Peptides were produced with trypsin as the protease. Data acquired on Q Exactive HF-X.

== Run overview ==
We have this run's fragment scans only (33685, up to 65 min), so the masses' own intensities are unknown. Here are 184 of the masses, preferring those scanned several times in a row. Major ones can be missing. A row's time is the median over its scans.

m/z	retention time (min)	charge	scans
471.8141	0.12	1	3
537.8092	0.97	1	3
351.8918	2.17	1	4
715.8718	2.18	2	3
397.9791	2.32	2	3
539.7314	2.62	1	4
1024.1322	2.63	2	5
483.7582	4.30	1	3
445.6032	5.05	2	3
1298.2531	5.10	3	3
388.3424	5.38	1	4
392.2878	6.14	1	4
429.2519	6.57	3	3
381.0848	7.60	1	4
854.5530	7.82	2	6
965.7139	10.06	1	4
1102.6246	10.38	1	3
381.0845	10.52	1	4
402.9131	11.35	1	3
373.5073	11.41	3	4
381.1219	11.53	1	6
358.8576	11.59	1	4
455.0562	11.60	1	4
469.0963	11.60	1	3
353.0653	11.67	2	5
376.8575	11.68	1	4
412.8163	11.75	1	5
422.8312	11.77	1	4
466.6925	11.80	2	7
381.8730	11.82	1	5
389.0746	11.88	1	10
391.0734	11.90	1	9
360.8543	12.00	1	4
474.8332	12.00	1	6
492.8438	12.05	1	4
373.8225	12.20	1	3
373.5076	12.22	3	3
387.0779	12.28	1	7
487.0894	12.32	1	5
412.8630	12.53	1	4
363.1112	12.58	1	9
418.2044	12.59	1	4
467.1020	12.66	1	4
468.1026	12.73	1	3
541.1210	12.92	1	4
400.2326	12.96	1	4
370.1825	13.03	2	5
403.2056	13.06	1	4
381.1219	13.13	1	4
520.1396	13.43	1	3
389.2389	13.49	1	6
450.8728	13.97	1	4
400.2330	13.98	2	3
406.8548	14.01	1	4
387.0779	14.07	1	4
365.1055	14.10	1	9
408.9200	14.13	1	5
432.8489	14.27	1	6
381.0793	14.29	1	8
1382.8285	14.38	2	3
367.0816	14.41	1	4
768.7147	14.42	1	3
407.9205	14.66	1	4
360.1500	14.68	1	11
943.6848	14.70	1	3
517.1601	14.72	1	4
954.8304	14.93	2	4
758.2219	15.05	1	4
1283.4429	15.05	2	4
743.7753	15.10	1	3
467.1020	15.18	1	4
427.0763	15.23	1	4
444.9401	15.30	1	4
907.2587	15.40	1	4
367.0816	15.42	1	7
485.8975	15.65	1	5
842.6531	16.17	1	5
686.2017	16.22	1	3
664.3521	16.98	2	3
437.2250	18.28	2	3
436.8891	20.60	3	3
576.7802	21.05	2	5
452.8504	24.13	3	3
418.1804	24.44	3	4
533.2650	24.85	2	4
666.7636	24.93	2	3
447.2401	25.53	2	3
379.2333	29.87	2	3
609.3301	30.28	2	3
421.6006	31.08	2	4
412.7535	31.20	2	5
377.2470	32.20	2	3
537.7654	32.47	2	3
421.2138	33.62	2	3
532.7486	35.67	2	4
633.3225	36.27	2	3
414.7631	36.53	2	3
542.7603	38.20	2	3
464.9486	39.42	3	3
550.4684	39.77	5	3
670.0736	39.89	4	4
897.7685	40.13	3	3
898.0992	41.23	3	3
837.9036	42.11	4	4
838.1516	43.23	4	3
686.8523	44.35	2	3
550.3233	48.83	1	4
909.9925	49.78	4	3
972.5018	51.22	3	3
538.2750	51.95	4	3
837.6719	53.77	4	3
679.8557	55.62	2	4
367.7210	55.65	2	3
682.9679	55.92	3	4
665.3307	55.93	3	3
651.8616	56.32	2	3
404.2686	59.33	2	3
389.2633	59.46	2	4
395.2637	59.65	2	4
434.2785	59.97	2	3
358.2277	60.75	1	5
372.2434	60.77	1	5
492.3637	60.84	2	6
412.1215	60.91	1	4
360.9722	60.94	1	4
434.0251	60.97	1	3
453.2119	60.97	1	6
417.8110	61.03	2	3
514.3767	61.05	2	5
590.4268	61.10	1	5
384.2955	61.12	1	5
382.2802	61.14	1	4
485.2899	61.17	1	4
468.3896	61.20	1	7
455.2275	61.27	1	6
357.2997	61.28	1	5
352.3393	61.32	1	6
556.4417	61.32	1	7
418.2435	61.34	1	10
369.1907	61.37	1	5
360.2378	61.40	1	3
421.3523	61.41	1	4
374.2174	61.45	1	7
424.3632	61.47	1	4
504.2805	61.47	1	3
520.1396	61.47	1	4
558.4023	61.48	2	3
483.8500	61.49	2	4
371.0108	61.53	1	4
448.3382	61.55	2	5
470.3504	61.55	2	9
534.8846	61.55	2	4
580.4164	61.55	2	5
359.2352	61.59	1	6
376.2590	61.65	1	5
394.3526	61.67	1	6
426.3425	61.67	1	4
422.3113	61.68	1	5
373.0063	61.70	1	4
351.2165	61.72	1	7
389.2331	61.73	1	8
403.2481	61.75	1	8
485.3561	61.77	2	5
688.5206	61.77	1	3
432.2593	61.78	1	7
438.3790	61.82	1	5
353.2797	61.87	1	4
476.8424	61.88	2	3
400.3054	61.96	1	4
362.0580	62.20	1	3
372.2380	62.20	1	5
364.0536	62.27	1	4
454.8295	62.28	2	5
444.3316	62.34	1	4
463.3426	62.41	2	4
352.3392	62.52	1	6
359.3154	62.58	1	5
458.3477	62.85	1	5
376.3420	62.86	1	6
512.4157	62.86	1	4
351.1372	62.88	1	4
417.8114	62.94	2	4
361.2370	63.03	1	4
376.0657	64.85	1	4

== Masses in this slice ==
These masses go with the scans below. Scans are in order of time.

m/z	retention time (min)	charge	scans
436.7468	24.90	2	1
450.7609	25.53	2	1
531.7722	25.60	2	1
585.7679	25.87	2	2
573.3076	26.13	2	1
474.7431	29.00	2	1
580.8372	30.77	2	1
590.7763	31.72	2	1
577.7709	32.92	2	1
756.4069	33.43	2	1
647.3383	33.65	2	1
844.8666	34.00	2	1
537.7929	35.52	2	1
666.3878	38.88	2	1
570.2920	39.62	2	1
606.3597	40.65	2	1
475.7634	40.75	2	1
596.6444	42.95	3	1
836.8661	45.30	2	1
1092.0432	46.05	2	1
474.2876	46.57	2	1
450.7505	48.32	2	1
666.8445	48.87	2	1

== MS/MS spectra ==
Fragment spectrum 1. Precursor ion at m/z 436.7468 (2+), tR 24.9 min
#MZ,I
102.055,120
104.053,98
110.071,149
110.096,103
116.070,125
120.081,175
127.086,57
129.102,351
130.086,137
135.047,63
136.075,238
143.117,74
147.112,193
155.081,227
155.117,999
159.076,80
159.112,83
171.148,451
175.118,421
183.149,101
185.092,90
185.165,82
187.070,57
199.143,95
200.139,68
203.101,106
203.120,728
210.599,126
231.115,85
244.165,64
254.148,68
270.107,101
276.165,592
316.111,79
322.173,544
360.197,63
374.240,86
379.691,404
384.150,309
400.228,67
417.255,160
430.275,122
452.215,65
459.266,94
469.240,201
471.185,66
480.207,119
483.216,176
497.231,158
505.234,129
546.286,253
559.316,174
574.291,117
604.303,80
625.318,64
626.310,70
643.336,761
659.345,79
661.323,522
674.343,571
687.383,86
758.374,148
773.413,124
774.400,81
Leading candidate: VVDEALAR
P(correct): 0.99
Alternatives: n/a
Annotation:
102.055 → immonium E
171.148 → a2
175.118 → y1
199.143 → b2
430.275 → y4
559.316 → y5
674.343 → y6
773.413 → y7
Further peaks fit a co-eluting peptide: LPGVNDTR [z=2] - y2 276.165, y4 505.234, y5 604.303, y6 661.323, y7 758.374

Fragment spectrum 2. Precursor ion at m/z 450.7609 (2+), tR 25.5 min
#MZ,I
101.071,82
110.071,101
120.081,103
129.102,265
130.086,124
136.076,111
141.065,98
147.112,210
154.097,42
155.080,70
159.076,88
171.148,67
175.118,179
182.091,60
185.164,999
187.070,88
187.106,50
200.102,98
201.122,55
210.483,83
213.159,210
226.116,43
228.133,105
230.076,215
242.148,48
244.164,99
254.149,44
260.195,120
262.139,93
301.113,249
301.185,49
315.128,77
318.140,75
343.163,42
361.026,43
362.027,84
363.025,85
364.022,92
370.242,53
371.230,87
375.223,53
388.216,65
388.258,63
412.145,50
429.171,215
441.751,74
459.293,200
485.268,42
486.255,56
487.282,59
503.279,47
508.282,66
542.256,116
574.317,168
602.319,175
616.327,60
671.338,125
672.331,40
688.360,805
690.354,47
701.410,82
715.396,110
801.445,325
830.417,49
Leading candidate: VLNDAQLK
P(correct): 0.99
Alternatives: n/a
Annotation:
101.071 → immonium Q
129.102 → y1-H2O
130.086 → y1-NH3
147.112 → y1
159.076 → internal-DA-CO
185.164 → a2
187.070 → internal-DA
200.102 → internal-AQ
213.159 → b2
228.133 → internal-LN
230.076 → internal-ND
242.148 → internal-QL
260.195 → y2
301.113 → internal-NDA
315.128 → internal-DAQ
343.163 → internal-LND
370.242 → y3-H2O
371.230 → y3-NH3
388.258 → y3
429.171 → internal-NDAQ
441.751 → prec-H2O²⁺
459.293 → y4
574.317 → y5
671.338 → y6-NH3
688.360 → y6
801.445 → y7

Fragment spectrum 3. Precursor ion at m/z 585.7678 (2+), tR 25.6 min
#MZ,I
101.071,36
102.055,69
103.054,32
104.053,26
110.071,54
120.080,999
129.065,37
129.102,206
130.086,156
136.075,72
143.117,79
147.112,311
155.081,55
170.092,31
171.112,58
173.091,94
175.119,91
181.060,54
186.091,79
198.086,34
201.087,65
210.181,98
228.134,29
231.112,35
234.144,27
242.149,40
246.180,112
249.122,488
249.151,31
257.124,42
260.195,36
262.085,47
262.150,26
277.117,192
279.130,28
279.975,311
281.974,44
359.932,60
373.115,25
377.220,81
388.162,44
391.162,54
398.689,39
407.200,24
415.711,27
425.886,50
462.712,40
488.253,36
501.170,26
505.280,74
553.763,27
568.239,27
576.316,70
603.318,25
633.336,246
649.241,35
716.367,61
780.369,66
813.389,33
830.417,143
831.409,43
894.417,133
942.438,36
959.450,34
Leading candidate: FENM(ox)GAQMVK
P(correct): 0.99
Alternatives: n/a
Annotation:
101.071 → immonium Q
102.055 → immonium E
104.053 → immonium M
120.080 → immonium F
129.065 → internal-GA
129.102 → y1-H2O
130.086 → y1-NH3
147.112 → y1
246.180 → y2
249.122 → a2
257.124 → internal-GAQ
262.085 → internal-NM(ox)
277.117 → b2
377.220 → y3
388.162 → internal-GAQM
391.162 → b3
488.253 → y4-NH3
505.280 → y4
553.763 → prec-CH4SO²⁺
576.316 → y5
633.336 → y6
780.369 → y7
830.417 → y8-CH4SO
894.417 → y8

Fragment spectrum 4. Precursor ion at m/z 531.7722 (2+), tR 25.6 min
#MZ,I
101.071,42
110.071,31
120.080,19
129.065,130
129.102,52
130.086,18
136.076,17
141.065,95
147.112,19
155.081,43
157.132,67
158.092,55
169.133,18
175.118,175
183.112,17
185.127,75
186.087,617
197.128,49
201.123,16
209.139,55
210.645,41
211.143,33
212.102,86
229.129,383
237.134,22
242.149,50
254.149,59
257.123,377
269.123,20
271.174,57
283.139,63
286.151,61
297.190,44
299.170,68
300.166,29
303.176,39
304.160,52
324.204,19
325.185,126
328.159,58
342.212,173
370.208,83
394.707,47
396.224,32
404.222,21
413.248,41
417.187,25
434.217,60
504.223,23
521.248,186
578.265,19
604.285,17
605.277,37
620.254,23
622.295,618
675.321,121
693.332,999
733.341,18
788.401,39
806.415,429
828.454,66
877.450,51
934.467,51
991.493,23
Leading candidate: AGGALATSMQR
P(correct): 0.99
Alternatives: n/a
Annotation:
101.071 → a2
129.065 → b2
157.132 → internal-AL-CO
158.092 → a3
175.118 → y1
185.127 → internal-AL
186.087 → b3
229.129 → a4
242.149 → internal-GAL
257.123 → b4
286.151 → y2-NH3
299.170 → internal-GGAL
303.176 → y2
342.212 → a5
370.208 → b5
394.707 → y7-H2O²⁺
417.187 → y3-NH3
434.217 → y3
504.223 → y4-NH3
521.248 → y4
604.285 → y5-H2O
622.295 → y5
675.321 → y6-H2O
693.332 → y6
788.401 → y7-H2O
806.415 → y7
877.450 → y8
934.467 → y9
991.493 → y10

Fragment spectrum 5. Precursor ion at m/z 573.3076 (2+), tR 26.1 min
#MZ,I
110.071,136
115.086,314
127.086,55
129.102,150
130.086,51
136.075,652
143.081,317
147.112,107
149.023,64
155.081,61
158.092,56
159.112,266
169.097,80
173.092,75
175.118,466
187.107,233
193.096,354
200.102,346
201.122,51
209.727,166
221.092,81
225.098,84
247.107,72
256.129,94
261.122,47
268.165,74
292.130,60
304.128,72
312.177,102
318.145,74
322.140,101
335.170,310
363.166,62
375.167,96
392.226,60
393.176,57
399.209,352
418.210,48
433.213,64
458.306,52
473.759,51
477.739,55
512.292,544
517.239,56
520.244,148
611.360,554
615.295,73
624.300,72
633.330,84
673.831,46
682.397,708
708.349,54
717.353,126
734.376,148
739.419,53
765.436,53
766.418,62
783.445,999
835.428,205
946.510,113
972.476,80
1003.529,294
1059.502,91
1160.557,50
Leading candidate: AAGYTAVISHR
P(correct): 0.99
Alternatives: n/a
Annotation:
110.071 → immonium H
115.086 → a2
136.075 → immonium Y
143.081 → b2
155.081 → internal-TA-H2O
158.092 → y1-NH3
173.092 → internal-TA
175.118 → y1
193.096 → internal-GY-CO
200.102 → b3
201.122 → internal-IS
221.092 → internal-GY
225.098 → internal-SH
292.130 → internal-AGY
304.128 → internal-GYT-H2O
312.177 → y2
322.140 → internal-GYT
335.170 → a4
363.166 → b4
392.226 → y7²⁺
393.176 → internal-AGYT
399.209 → y3
473.759 → y8²⁺
512.292 → y4
517.239 → b6-H2O
611.360 → y5
682.397 → y6
765.436 → y7-H2O
766.418 → y7-NH3
783.445 → y7
946.510 → y8
1003.529 → y9

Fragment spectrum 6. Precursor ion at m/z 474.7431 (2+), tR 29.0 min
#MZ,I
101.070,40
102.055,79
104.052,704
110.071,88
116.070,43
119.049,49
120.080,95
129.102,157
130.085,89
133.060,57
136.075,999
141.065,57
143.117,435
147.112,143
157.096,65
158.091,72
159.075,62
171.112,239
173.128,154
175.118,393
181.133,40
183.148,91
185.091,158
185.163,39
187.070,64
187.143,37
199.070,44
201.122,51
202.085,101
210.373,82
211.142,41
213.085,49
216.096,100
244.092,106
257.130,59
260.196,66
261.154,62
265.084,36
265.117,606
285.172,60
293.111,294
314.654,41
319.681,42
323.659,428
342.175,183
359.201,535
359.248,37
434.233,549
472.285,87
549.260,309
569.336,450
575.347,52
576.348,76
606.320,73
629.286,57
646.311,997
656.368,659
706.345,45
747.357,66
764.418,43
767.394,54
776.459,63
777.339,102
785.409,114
Leading candidate: YESPIPSR
P(correct): 0.99
Alternatives: n/a
Annotation:
102.055 → immonium E
136.075 → immonium Y
157.096 → internal-SP-CO
158.091 → y1-NH3
175.118 → y1
183.148 → internal-PI-CO
185.091 → internal-SP
211.142 → internal-PI
265.117 → a2
285.172 → y5²⁺
293.111 → b2
319.681 → y6-H2O²⁺
342.175 → y3-NH3
359.201 → y3
472.285 → y4
569.336 → y5
656.368 → y6
767.394 → y7-H2O
785.409 → y7

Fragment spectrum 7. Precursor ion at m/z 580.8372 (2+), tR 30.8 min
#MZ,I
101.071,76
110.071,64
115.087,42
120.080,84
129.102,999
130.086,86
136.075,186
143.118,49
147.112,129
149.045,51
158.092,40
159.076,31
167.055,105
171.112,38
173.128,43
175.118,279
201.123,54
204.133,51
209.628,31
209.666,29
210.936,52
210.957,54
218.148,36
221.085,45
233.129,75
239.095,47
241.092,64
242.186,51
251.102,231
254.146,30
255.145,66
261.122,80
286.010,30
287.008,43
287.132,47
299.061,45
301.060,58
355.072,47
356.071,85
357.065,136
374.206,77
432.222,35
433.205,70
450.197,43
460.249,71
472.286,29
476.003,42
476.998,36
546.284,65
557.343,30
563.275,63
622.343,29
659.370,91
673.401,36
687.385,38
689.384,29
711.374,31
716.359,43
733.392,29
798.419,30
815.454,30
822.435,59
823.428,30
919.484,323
Leading candidate: IKPYLLNDGK
P(correct): 0.99
Alternatives: n/a
Annotation:
129.102 → y1-H2O
130.086 → y1-NH3
136.075 → immonium Y
147.112 → y1
204.133 → y2
242.186 → b2
374.206 → internal-PYL
433.205 → y4
460.249 → y8²⁺
546.284 → y5
659.370 → y6
716.359 → internal-PYLLND
822.435 → y7
919.484 → y8

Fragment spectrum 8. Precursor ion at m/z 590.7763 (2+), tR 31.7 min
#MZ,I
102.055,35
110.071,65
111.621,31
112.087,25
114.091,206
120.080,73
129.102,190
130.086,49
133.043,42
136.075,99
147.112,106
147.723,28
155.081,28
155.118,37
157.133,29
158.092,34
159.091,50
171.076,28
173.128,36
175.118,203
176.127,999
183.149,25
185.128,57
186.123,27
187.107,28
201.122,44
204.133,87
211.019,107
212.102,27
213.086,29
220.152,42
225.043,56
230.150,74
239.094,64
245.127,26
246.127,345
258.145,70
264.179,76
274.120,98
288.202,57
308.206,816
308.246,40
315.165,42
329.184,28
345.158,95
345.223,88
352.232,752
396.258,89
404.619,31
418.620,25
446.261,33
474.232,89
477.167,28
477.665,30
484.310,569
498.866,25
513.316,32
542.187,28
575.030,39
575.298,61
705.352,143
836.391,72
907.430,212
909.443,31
Leading candidate: C(cam)IAMGTSDGLR
P(correct): 0.99
Alternatives: n/a
Annotation:
112.087 → immonium R-NH3
133.043 → a1
158.092 → y1-NH3
175.118 → y1
246.127 → a2
274.120 → b2
288.202 → y2
345.158 → b3
345.223 → y3
705.352 → y7
836.391 → y8
907.430 → y9

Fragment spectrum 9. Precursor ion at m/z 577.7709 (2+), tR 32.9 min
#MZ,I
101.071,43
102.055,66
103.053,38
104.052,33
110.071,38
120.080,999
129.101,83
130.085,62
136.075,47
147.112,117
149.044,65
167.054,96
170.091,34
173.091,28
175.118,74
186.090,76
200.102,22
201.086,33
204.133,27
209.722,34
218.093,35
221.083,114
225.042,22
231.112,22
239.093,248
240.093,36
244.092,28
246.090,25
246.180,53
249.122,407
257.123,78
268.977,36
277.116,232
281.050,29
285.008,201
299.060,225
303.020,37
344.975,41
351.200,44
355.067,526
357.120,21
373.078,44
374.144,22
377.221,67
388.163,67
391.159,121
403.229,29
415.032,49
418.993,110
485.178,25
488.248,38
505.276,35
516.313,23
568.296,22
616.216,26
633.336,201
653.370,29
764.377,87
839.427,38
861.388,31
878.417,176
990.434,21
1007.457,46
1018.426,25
Against scan 3, this peptide measures about 15.99 Da lighter. Recurring here: that scan's b2, b3, y1, y2, y3, y4 and y6. Moved by the same mass: scan 3's y7 to 764.377, y8 to 878.417.
Leading candidate: FENMGAQMVK
P(correct): 0.99
Alternatives: n/a
Annotation:
101.071 → immonium Q
102.055 → immonium E
104.052 → immonium M
120.080 → immonium F
129.101 → y1-H2O
130.085 → y1-NH3
147.112 → y1
200.102 → internal-AQ
218.093 → internal-NM-CO
231.112 → internal-MV
244.092 → internal-EN
246.090 → internal-NM
246.180 → y2
249.122 → a2
257.123 → internal-GAQ
277.116 → b2
374.144 → internal-NMGA
377.221 → y3
388.163 → internal-MGAQ
391.159 → b3
488.248 → y4-NH3
505.276 → y4
633.336 → y6
764.377 → y7
861.388 → y8-NH3
878.417 → y8
990.434 → y9-NH3
1007.457 → y9

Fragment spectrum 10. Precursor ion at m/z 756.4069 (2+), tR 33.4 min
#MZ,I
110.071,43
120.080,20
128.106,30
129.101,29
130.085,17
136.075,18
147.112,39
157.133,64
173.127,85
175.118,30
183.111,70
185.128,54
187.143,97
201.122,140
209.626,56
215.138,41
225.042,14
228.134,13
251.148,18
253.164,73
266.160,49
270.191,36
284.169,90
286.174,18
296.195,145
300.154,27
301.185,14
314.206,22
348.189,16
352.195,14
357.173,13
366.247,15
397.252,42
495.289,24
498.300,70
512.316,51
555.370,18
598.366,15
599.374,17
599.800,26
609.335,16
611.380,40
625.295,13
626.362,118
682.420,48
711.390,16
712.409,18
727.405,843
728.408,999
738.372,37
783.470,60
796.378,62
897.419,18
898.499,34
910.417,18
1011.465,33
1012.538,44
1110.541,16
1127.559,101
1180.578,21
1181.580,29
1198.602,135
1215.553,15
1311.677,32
Leading candidate: VTIADNDTALTLHK
P(correct): 0.99
Alternatives: n/a
Annotation:
110.071 → immonium H
129.101 → y1-H2O
130.085 → y1-NH3
147.112 → y1
173.127 → a2
183.111 → b2-H2O
201.122 → b2
266.160 → y2-H2O
284.169 → y2
286.174 → internal-TIA
296.195 → b3-H2O
300.154 → internal-IAD
314.206 → b3
352.195 → internal-TLH
397.252 → y3
498.300 → y4
599.800 → y11²⁺
611.380 → y5
682.420 → y6
783.470 → y7
898.499 → y8
1012.538 → y9
1110.541 → y10-NH3
1127.559 → y10
1180.578 → y11-H2O
1181.580 → y11-NH3
1198.602 → y11
1311.677 → y12
Further peaks fit a co-eluting peptide: ALNGFTNPSTNSYK [z=2] - b2 185.128, y7 796.378, y8 910.417, y9 1011.465, y11 1215.553

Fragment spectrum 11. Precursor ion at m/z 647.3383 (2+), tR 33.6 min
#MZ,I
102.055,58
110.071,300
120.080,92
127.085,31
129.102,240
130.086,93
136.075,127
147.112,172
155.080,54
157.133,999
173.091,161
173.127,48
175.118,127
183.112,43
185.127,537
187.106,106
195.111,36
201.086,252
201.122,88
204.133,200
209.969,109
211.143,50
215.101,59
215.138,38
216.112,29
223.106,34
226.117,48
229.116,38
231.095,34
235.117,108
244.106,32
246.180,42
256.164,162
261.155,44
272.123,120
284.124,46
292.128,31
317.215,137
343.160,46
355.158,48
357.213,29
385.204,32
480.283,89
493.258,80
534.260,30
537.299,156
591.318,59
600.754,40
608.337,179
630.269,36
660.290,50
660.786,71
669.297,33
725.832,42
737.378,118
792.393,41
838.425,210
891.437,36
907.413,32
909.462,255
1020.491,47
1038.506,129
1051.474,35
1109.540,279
Leading candidate: AIAEATEAGYLGK
P(correct): 0.99
Alternatives: n/a
Annotation:
102.055 → immonium E
129.102 → y1-H2O
130.086 → y1-NH3
136.075 → immonium Y
147.112 → y1
155.080 → internal-AT-H2O
157.133 → a2
173.091 → internal-AT
185.127 → b2
187.106 → y2-NH3
201.086 → internal-AE
204.133 → y2
231.095 → internal-TE
256.164 → b3
272.123 → internal-AEA
292.128 → internal-AGY
317.215 → y3
357.213 → a4
385.204 → b4
480.283 → y4
537.299 → y5
608.337 → y6
737.378 → y7
838.425 → y8
909.462 → y9
1020.491 → y10-H2O
1038.506 → y10
1109.540 → y11

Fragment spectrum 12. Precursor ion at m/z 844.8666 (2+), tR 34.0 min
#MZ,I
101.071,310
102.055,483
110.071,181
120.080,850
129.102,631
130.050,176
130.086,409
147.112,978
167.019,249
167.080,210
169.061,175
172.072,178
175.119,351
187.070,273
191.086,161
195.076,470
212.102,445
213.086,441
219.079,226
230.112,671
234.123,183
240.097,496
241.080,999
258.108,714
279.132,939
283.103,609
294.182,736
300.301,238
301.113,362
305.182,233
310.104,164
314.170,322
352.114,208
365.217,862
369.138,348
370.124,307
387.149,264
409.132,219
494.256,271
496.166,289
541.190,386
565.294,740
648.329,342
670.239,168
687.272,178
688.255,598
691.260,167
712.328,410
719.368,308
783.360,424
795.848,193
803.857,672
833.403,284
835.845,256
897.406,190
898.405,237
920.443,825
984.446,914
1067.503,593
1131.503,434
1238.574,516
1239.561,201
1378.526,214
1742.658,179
Leading candidate: QEEGNFSNAM(ox)AEAFK
P(correct): 0.99
Alternatives: n/a
Annotation:
101.071 → a1
102.055 → immonium E
120.080 → immonium F
129.102 → y1-H2O
130.086 → y1-NH3
147.112 → y1
169.061 → internal-EG-H2O
172.072 → internal-GN
187.070 → internal-EG
219.079 → internal-AM(ox)
230.112 → a2
240.097 → b2-H2O
241.080 → b2-NH3
258.108 → b2
283.103 → internal-EGN-H2O
294.182 → y2
301.113 → internal-EGN
365.217 → y3
369.138 → b3-H2O
370.124 → b3-NH3
387.149 → b3
494.256 → y4
541.190 → b5-NH3
565.294 → y5
648.329 → y6-CH4SO
687.272 → b6-H2O
688.255 → b6-NH3
712.328 → y6
719.368 → y7-CH4SO
783.360 → y7
835.845 → prec-H2O²⁺
897.406 → y8
920.443 → y9-CH4SO
984.446 → y9
1067.503 → y10-CH4SO
1131.503 → y10
1238.574 → y12-CH4SO
1378.526 → b13-NH3

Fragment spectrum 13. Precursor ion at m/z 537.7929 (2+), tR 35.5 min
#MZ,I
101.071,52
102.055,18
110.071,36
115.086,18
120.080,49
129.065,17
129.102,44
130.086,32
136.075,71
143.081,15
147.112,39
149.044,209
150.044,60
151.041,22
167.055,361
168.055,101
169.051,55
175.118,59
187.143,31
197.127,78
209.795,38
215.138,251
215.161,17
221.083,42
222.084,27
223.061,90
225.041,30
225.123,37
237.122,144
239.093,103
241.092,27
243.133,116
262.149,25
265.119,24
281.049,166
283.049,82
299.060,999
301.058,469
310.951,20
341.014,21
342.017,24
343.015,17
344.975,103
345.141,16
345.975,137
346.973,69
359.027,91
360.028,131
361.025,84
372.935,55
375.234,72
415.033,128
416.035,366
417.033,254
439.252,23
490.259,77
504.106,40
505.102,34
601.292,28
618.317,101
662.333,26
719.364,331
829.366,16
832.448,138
Leading candidate: ELITQDLSR
P(correct): 0.99
Alternatives: n/a
Annotation:
101.071 → immonium Q
102.055 → a1
175.118 → y1
215.138 → a2
225.123 → b2-H2O
237.122 → y4-NH3²⁺
243.133 → b2
262.149 → y2
345.141 → internal-TQD
375.234 → y3
439.252 → b4-H2O
490.259 → y4
601.292 → y5-NH3
618.317 → y5
719.364 → y6
832.448 → y7

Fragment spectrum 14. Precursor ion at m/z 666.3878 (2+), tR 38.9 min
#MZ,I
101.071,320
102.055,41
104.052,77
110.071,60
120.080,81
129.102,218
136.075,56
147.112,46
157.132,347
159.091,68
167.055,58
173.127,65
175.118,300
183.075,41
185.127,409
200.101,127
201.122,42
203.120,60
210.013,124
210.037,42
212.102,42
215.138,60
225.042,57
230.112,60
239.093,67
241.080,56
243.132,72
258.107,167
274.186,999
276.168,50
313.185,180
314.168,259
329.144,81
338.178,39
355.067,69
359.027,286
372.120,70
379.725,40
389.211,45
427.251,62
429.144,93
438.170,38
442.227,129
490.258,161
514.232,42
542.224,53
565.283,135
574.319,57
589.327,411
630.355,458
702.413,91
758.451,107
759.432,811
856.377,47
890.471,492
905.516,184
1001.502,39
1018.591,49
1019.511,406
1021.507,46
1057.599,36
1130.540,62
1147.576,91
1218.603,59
Leading candidate: ALELFKPGTSIR
P(correct): 0.99
Alternatives: n/a
Annotation:
102.055 → immonium E
120.080 → immonium F
157.132 → a2
175.118 → y1
185.127 → b2
314.168 → b3
379.725 → y7²⁺
427.251 → b4
574.319 → b5
630.355 → y6
702.413 → b6
758.451 → y7
905.516 → y8
1018.591 → y9
Further peaks fit a co-eluting peptide: LAQEMGIVTDVR [z=2] - y2 274.186, b3 313.185, y3 389.211, b4 442.227, y4 490.258, y5 589.327, y7 759.432, y8 890.471, y9 1019.511, y10 1147.576, y11 1218.603

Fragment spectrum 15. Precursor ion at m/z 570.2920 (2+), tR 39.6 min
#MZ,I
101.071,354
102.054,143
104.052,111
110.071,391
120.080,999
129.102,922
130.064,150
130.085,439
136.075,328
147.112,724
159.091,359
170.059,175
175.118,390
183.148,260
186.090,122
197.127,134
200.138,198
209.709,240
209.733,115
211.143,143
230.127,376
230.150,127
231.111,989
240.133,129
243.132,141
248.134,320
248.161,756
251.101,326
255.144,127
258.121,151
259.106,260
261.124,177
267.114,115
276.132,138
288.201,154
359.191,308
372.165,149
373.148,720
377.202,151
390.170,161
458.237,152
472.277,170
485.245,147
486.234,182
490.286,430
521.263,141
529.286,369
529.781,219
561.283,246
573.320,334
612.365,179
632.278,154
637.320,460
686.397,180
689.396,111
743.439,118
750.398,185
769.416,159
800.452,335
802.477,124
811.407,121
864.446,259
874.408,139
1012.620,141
Leading candidate: QFNLM(ox)LETK
P(correct): 0.99
Alternatives: n/a
Annotation:
101.071 → a1
102.054 → immonium E
104.052 → immonium M
120.080 → immonium F
129.102 → y1-H2O
130.085 → y1-NH3
147.112 → y1
230.150 → y2-H2O
243.132 → internal-LE
248.161 → y2
258.121 → b2-H2O
259.106 → b2-NH3
261.124 → internal-LM(ox)
276.132 → b2
359.191 → y3-H2O
372.165 → b3-H2O
373.148 → b3-NH3
377.202 → y3
390.170 → internal-M(ox)LE
472.277 → y4-H2O
485.245 → b4-H2O
486.234 → b4-NH3
490.286 → y4
561.283 → prec-H2O²⁺
573.320 → y5-CH4SO
632.278 → b5-H2O
637.320 → y5
750.398 → y6
800.452 → y7-CH4SO
864.446 → y7
874.408 → b7-H2O

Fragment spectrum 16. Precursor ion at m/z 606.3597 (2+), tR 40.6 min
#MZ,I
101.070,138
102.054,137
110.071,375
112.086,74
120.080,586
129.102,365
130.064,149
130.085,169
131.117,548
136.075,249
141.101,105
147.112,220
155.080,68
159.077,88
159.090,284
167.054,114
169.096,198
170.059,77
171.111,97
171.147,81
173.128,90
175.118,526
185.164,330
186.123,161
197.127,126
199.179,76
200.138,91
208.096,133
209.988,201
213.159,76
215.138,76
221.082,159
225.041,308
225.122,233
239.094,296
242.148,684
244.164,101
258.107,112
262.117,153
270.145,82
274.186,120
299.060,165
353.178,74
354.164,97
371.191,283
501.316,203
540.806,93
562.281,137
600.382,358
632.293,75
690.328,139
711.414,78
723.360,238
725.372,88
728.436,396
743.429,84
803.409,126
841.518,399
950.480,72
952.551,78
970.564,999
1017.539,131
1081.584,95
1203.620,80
Leading candidate: LQELQVNLVR
P(correct): 0.99
Alternatives: n/a
Annotation:
101.070 → immonium Q
102.054 → immonium E
112.086 → immonium R-NH3
175.118 → y1
225.122 → b2-NH3
242.148 → b2
274.186 → y2
353.178 → b3-H2O
354.164 → b3-NH3
371.191 → b3
501.316 → y4
540.806 → y9-H2O²⁺
600.382 → y5
728.436 → y6
841.518 → y7
952.551 → y8-H2O
970.564 → y8
1081.584 → y9-NH3

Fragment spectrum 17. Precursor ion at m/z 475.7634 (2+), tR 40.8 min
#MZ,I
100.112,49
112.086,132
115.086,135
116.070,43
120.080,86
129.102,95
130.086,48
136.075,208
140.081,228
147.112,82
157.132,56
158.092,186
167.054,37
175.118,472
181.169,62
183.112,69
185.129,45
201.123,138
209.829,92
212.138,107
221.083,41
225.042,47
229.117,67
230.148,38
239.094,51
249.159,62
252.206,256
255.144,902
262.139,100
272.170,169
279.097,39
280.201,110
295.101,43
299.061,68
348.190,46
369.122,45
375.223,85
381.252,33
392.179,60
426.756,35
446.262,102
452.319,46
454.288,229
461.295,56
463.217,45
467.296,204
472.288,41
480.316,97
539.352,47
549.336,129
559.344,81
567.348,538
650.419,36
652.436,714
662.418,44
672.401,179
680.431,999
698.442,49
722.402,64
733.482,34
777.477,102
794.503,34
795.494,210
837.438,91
Leading candidate: LDYLALDK
P(correct): 0.90
Alternatives: n/a
Annotation:
129.102 → y1-H2O
130.086 → y1-NH3
136.075 → immonium Y
147.112 → y1
201.123 → a2
229.117 → b2
262.139 → y2
375.223 → y3
392.179 → b3
446.262 → y4
559.344 → y5
722.402 → y6
837.438 → y7

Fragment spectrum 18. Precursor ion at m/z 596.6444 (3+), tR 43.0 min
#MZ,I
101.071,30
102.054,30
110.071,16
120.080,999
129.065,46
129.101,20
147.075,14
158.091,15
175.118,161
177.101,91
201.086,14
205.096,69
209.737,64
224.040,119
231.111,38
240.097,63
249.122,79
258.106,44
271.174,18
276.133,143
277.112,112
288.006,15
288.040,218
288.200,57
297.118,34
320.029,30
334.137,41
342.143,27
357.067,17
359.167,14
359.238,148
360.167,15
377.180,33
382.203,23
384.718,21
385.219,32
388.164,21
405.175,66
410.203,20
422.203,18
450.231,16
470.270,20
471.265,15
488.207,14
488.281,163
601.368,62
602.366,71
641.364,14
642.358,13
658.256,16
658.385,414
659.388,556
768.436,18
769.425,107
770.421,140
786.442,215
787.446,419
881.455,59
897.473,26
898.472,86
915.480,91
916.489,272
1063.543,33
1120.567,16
Leading candidate: not identified

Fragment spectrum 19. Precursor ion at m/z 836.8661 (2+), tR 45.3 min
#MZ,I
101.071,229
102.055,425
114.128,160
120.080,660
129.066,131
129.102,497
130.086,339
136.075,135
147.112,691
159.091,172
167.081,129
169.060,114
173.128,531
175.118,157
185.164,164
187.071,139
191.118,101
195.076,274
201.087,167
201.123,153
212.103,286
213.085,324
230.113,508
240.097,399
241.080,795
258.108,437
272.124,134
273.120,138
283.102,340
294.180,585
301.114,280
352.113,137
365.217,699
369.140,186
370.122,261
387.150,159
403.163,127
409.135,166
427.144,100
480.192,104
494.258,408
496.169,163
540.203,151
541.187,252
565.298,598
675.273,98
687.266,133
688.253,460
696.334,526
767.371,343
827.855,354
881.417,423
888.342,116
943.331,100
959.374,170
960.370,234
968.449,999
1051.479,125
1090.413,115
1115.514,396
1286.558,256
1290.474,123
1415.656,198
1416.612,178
Relative to scan 12, the neutral mass is about 16.00 Da lighter. Recurring here: scan 12's b2, b3, y1, y2, y3, y4 and y5. Moved by the same mass: scan 12's y6 to 696.334, y7 to 767.371, y8 to 881.417, y9 to 968.449, y10 to 1115.514.
Leading candidate: QEEGNFSNAMAEAFK
P(correct): 0.99
Alternatives: n/a
Annotation:
101.071 → a1
102.055 → immonium E
120.080 → immonium F
129.102 → y1-H2O
130.086 → y1-NH3
147.112 → y1
169.060 → internal-EG-H2O
187.071 → internal-EG
201.087 → internal-AE
230.113 → a2
240.097 → b2-H2O
241.080 → b2-NH3
258.108 → b2
272.124 → internal-AEA
273.120 → internal-SNA
283.102 → internal-EGN-H2O
294.180 → y2
301.114 → internal-EGN
365.217 → y3
369.140 → b3-H2O
370.122 → b3-NH3
387.150 → b3
403.163 → internal-AMAE
427.144 → b4-NH3
494.258 → y4
540.203 → b5-H2O
541.187 → b5-NH3
565.298 → y5
687.266 → b6-H2O
688.253 → b6-NH3
696.334 → y6
767.371 → y7
827.855 → prec-H2O²⁺
881.417 → y8
888.342 → b8-H2O
959.374 → b9-H2O
960.370 → b9-NH3
968.449 → y9
1090.413 → b10-H2O
1115.514 → y10

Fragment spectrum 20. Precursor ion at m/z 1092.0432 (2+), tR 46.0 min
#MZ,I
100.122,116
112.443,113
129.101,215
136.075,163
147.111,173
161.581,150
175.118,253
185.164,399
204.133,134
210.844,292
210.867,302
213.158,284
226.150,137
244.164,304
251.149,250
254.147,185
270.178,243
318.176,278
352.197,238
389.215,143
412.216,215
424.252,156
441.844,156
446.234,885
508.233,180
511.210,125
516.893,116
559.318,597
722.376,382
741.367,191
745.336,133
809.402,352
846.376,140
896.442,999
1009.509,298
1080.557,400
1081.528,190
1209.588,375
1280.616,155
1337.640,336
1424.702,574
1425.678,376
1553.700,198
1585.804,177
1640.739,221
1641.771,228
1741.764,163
Leading candidate: VIGTATSESGAEAISSYLGANGK
P(correct): 0.99
Alternatives: n/a
Annotation:
129.101 → y1-H2O
136.075 → immonium Y
147.111 → y1
185.164 → a2
204.133 → y2
213.158 → b2
270.178 → b3
318.176 → y3
389.215 → y4
424.252 → b5-H2O
446.234 → y5
559.318 → y6
722.376 → y7
741.367 → b8-H2O
809.402 → y8
896.442 → y9
1009.509 → y10
1080.557 → y11
1209.588 → y12
1280.616 → y13
1337.640 → y14
1424.702 → y15
1640.739 → y17

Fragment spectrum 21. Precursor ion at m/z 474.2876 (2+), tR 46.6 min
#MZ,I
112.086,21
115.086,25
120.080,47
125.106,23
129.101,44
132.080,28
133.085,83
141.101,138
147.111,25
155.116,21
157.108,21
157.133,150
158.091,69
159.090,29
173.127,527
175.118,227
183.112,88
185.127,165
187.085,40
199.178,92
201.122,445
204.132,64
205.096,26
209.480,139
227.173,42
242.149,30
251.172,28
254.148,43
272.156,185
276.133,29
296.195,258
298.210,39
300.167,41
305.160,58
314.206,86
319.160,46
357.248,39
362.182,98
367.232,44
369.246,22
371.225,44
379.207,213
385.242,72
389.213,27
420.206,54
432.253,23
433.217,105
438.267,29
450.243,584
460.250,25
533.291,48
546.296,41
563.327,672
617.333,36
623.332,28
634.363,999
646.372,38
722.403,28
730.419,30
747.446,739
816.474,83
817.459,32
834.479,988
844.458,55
Leading candidate: ISLALAGFR
P(correct): 0.99
Alternatives: n/a
Annotation:
112.086 → immonium R-NH3
120.080 → immonium F
157.108 → y1-H2O
157.133 → internal-LA-CO
158.091 → y1-NH3
173.127 → a2
175.118 → y1
183.112 → b2-H2O
185.127 → internal-LA
201.122 → b2
205.096 → internal-GF
242.149 → internal-LAG
276.133 → internal-AGF
296.195 → b3-H2O
298.210 → internal-LAL
305.160 → y2-NH3
314.206 → b3
357.248 → a4
362.182 → y3-NH3
367.232 → b4-H2O
369.246 → internal-LALA
379.207 → y3
385.242 → b4
433.217 → y4-NH3
450.243 → y4
546.296 → y5-NH3
563.327 → y5
617.333 → y6-NH3
634.363 → y6
730.419 → y7-NH3
747.446 → y7
816.474 → y8-H2O
817.459 → y8-NH3
834.479 → y8

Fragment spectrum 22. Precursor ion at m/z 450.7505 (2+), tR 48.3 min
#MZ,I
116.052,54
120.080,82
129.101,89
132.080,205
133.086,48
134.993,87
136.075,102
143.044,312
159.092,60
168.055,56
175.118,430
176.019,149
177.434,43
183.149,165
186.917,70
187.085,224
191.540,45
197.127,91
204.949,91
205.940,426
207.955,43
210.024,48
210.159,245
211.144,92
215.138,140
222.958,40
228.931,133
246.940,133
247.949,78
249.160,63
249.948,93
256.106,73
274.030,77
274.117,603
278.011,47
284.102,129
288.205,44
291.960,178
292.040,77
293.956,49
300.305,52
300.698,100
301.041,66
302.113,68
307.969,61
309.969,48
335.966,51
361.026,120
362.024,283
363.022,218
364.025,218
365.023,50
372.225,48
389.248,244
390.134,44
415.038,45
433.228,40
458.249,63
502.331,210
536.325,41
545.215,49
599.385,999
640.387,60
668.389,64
Leading candidate: DWPLTLR
P(correct): 0.95
Alternatives: n/a
Annotation:
159.092 → immonium W
175.118 → y1
274.117 → a2
284.102 → b2-H2O
288.205 → y2
302.113 → b2
372.225 → y3-NH3
389.248 → y3
502.331 → y4
599.385 → y5

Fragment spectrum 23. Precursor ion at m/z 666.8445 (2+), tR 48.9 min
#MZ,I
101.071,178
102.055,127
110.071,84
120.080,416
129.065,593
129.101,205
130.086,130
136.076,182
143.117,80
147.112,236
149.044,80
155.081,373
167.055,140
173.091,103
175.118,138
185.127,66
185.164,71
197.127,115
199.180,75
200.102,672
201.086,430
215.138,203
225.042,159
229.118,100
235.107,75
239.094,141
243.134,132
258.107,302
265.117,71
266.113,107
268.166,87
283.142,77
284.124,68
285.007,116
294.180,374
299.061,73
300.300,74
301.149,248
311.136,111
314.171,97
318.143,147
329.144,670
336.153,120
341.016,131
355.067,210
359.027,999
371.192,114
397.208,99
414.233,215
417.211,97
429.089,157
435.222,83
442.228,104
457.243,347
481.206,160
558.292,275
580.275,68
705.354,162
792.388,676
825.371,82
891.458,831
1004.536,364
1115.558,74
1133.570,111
Leading candidate: AGAEIVSFTYFK
P(correct): 0.99
Alternatives: n/a
Annotation:
101.071 → a2
102.055 → immonium E
120.080 → immonium F
129.065 → b2
129.101 → y1-H2O
130.086 → y1-NH3
136.076 → immonium Y
147.112 → y1
173.091 → internal-AE-CO
200.102 → b3
201.086 → internal-AE
215.138 → internal-EI-CO
235.107 → internal-SF
243.134 → internal-EI
258.107 → internal-GAE
265.117 → internal-TY
294.180 → y2
301.149 → a4
311.136 → b4-H2O
314.171 → internal-AEI
318.143 → internal-SFT-H2O
329.144 → b4
336.153 → internal-SFT
371.192 → internal-GAEI
414.233 → a5
435.222 → internal-VSFT
442.228 → b5
457.243 → y3
558.292 → y4
705.354 → y5
792.388 → y6
891.458 → y7
1004.536 → y8

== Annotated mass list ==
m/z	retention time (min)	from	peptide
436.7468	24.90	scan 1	VVDEALAR
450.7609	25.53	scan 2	VLNDAQLK
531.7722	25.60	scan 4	AGGALATSMQR
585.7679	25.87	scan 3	FENM(ox)GAQMVK
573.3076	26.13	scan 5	AAGYTAVISHR
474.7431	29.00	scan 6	YESPIPSR
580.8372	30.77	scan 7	IKPYLLNDGK
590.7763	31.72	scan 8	C(cam)IAMGTSDGLR
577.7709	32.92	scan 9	FENMGAQMVK
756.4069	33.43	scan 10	VTIADNDTALTLHK
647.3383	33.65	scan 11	AIAEATEAGYLGK
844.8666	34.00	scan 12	QEEGNFSNAM(ox)AEAFK
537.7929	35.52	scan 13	ELITQDLSR
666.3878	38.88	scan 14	ALELFKPGTSIR
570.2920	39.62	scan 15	QFNLM(ox)LETK
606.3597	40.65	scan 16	LQELQVNLVR
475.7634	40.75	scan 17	LDYLALDK
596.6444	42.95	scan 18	unassigned
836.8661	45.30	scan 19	QEEGNFSNAMAEAFK
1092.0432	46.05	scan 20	VIGTATSESGAEAISSYLGANGK
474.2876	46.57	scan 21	ISLALAGFR
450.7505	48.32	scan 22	DWPLTLR
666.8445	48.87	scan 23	AGAEIVSFTYFK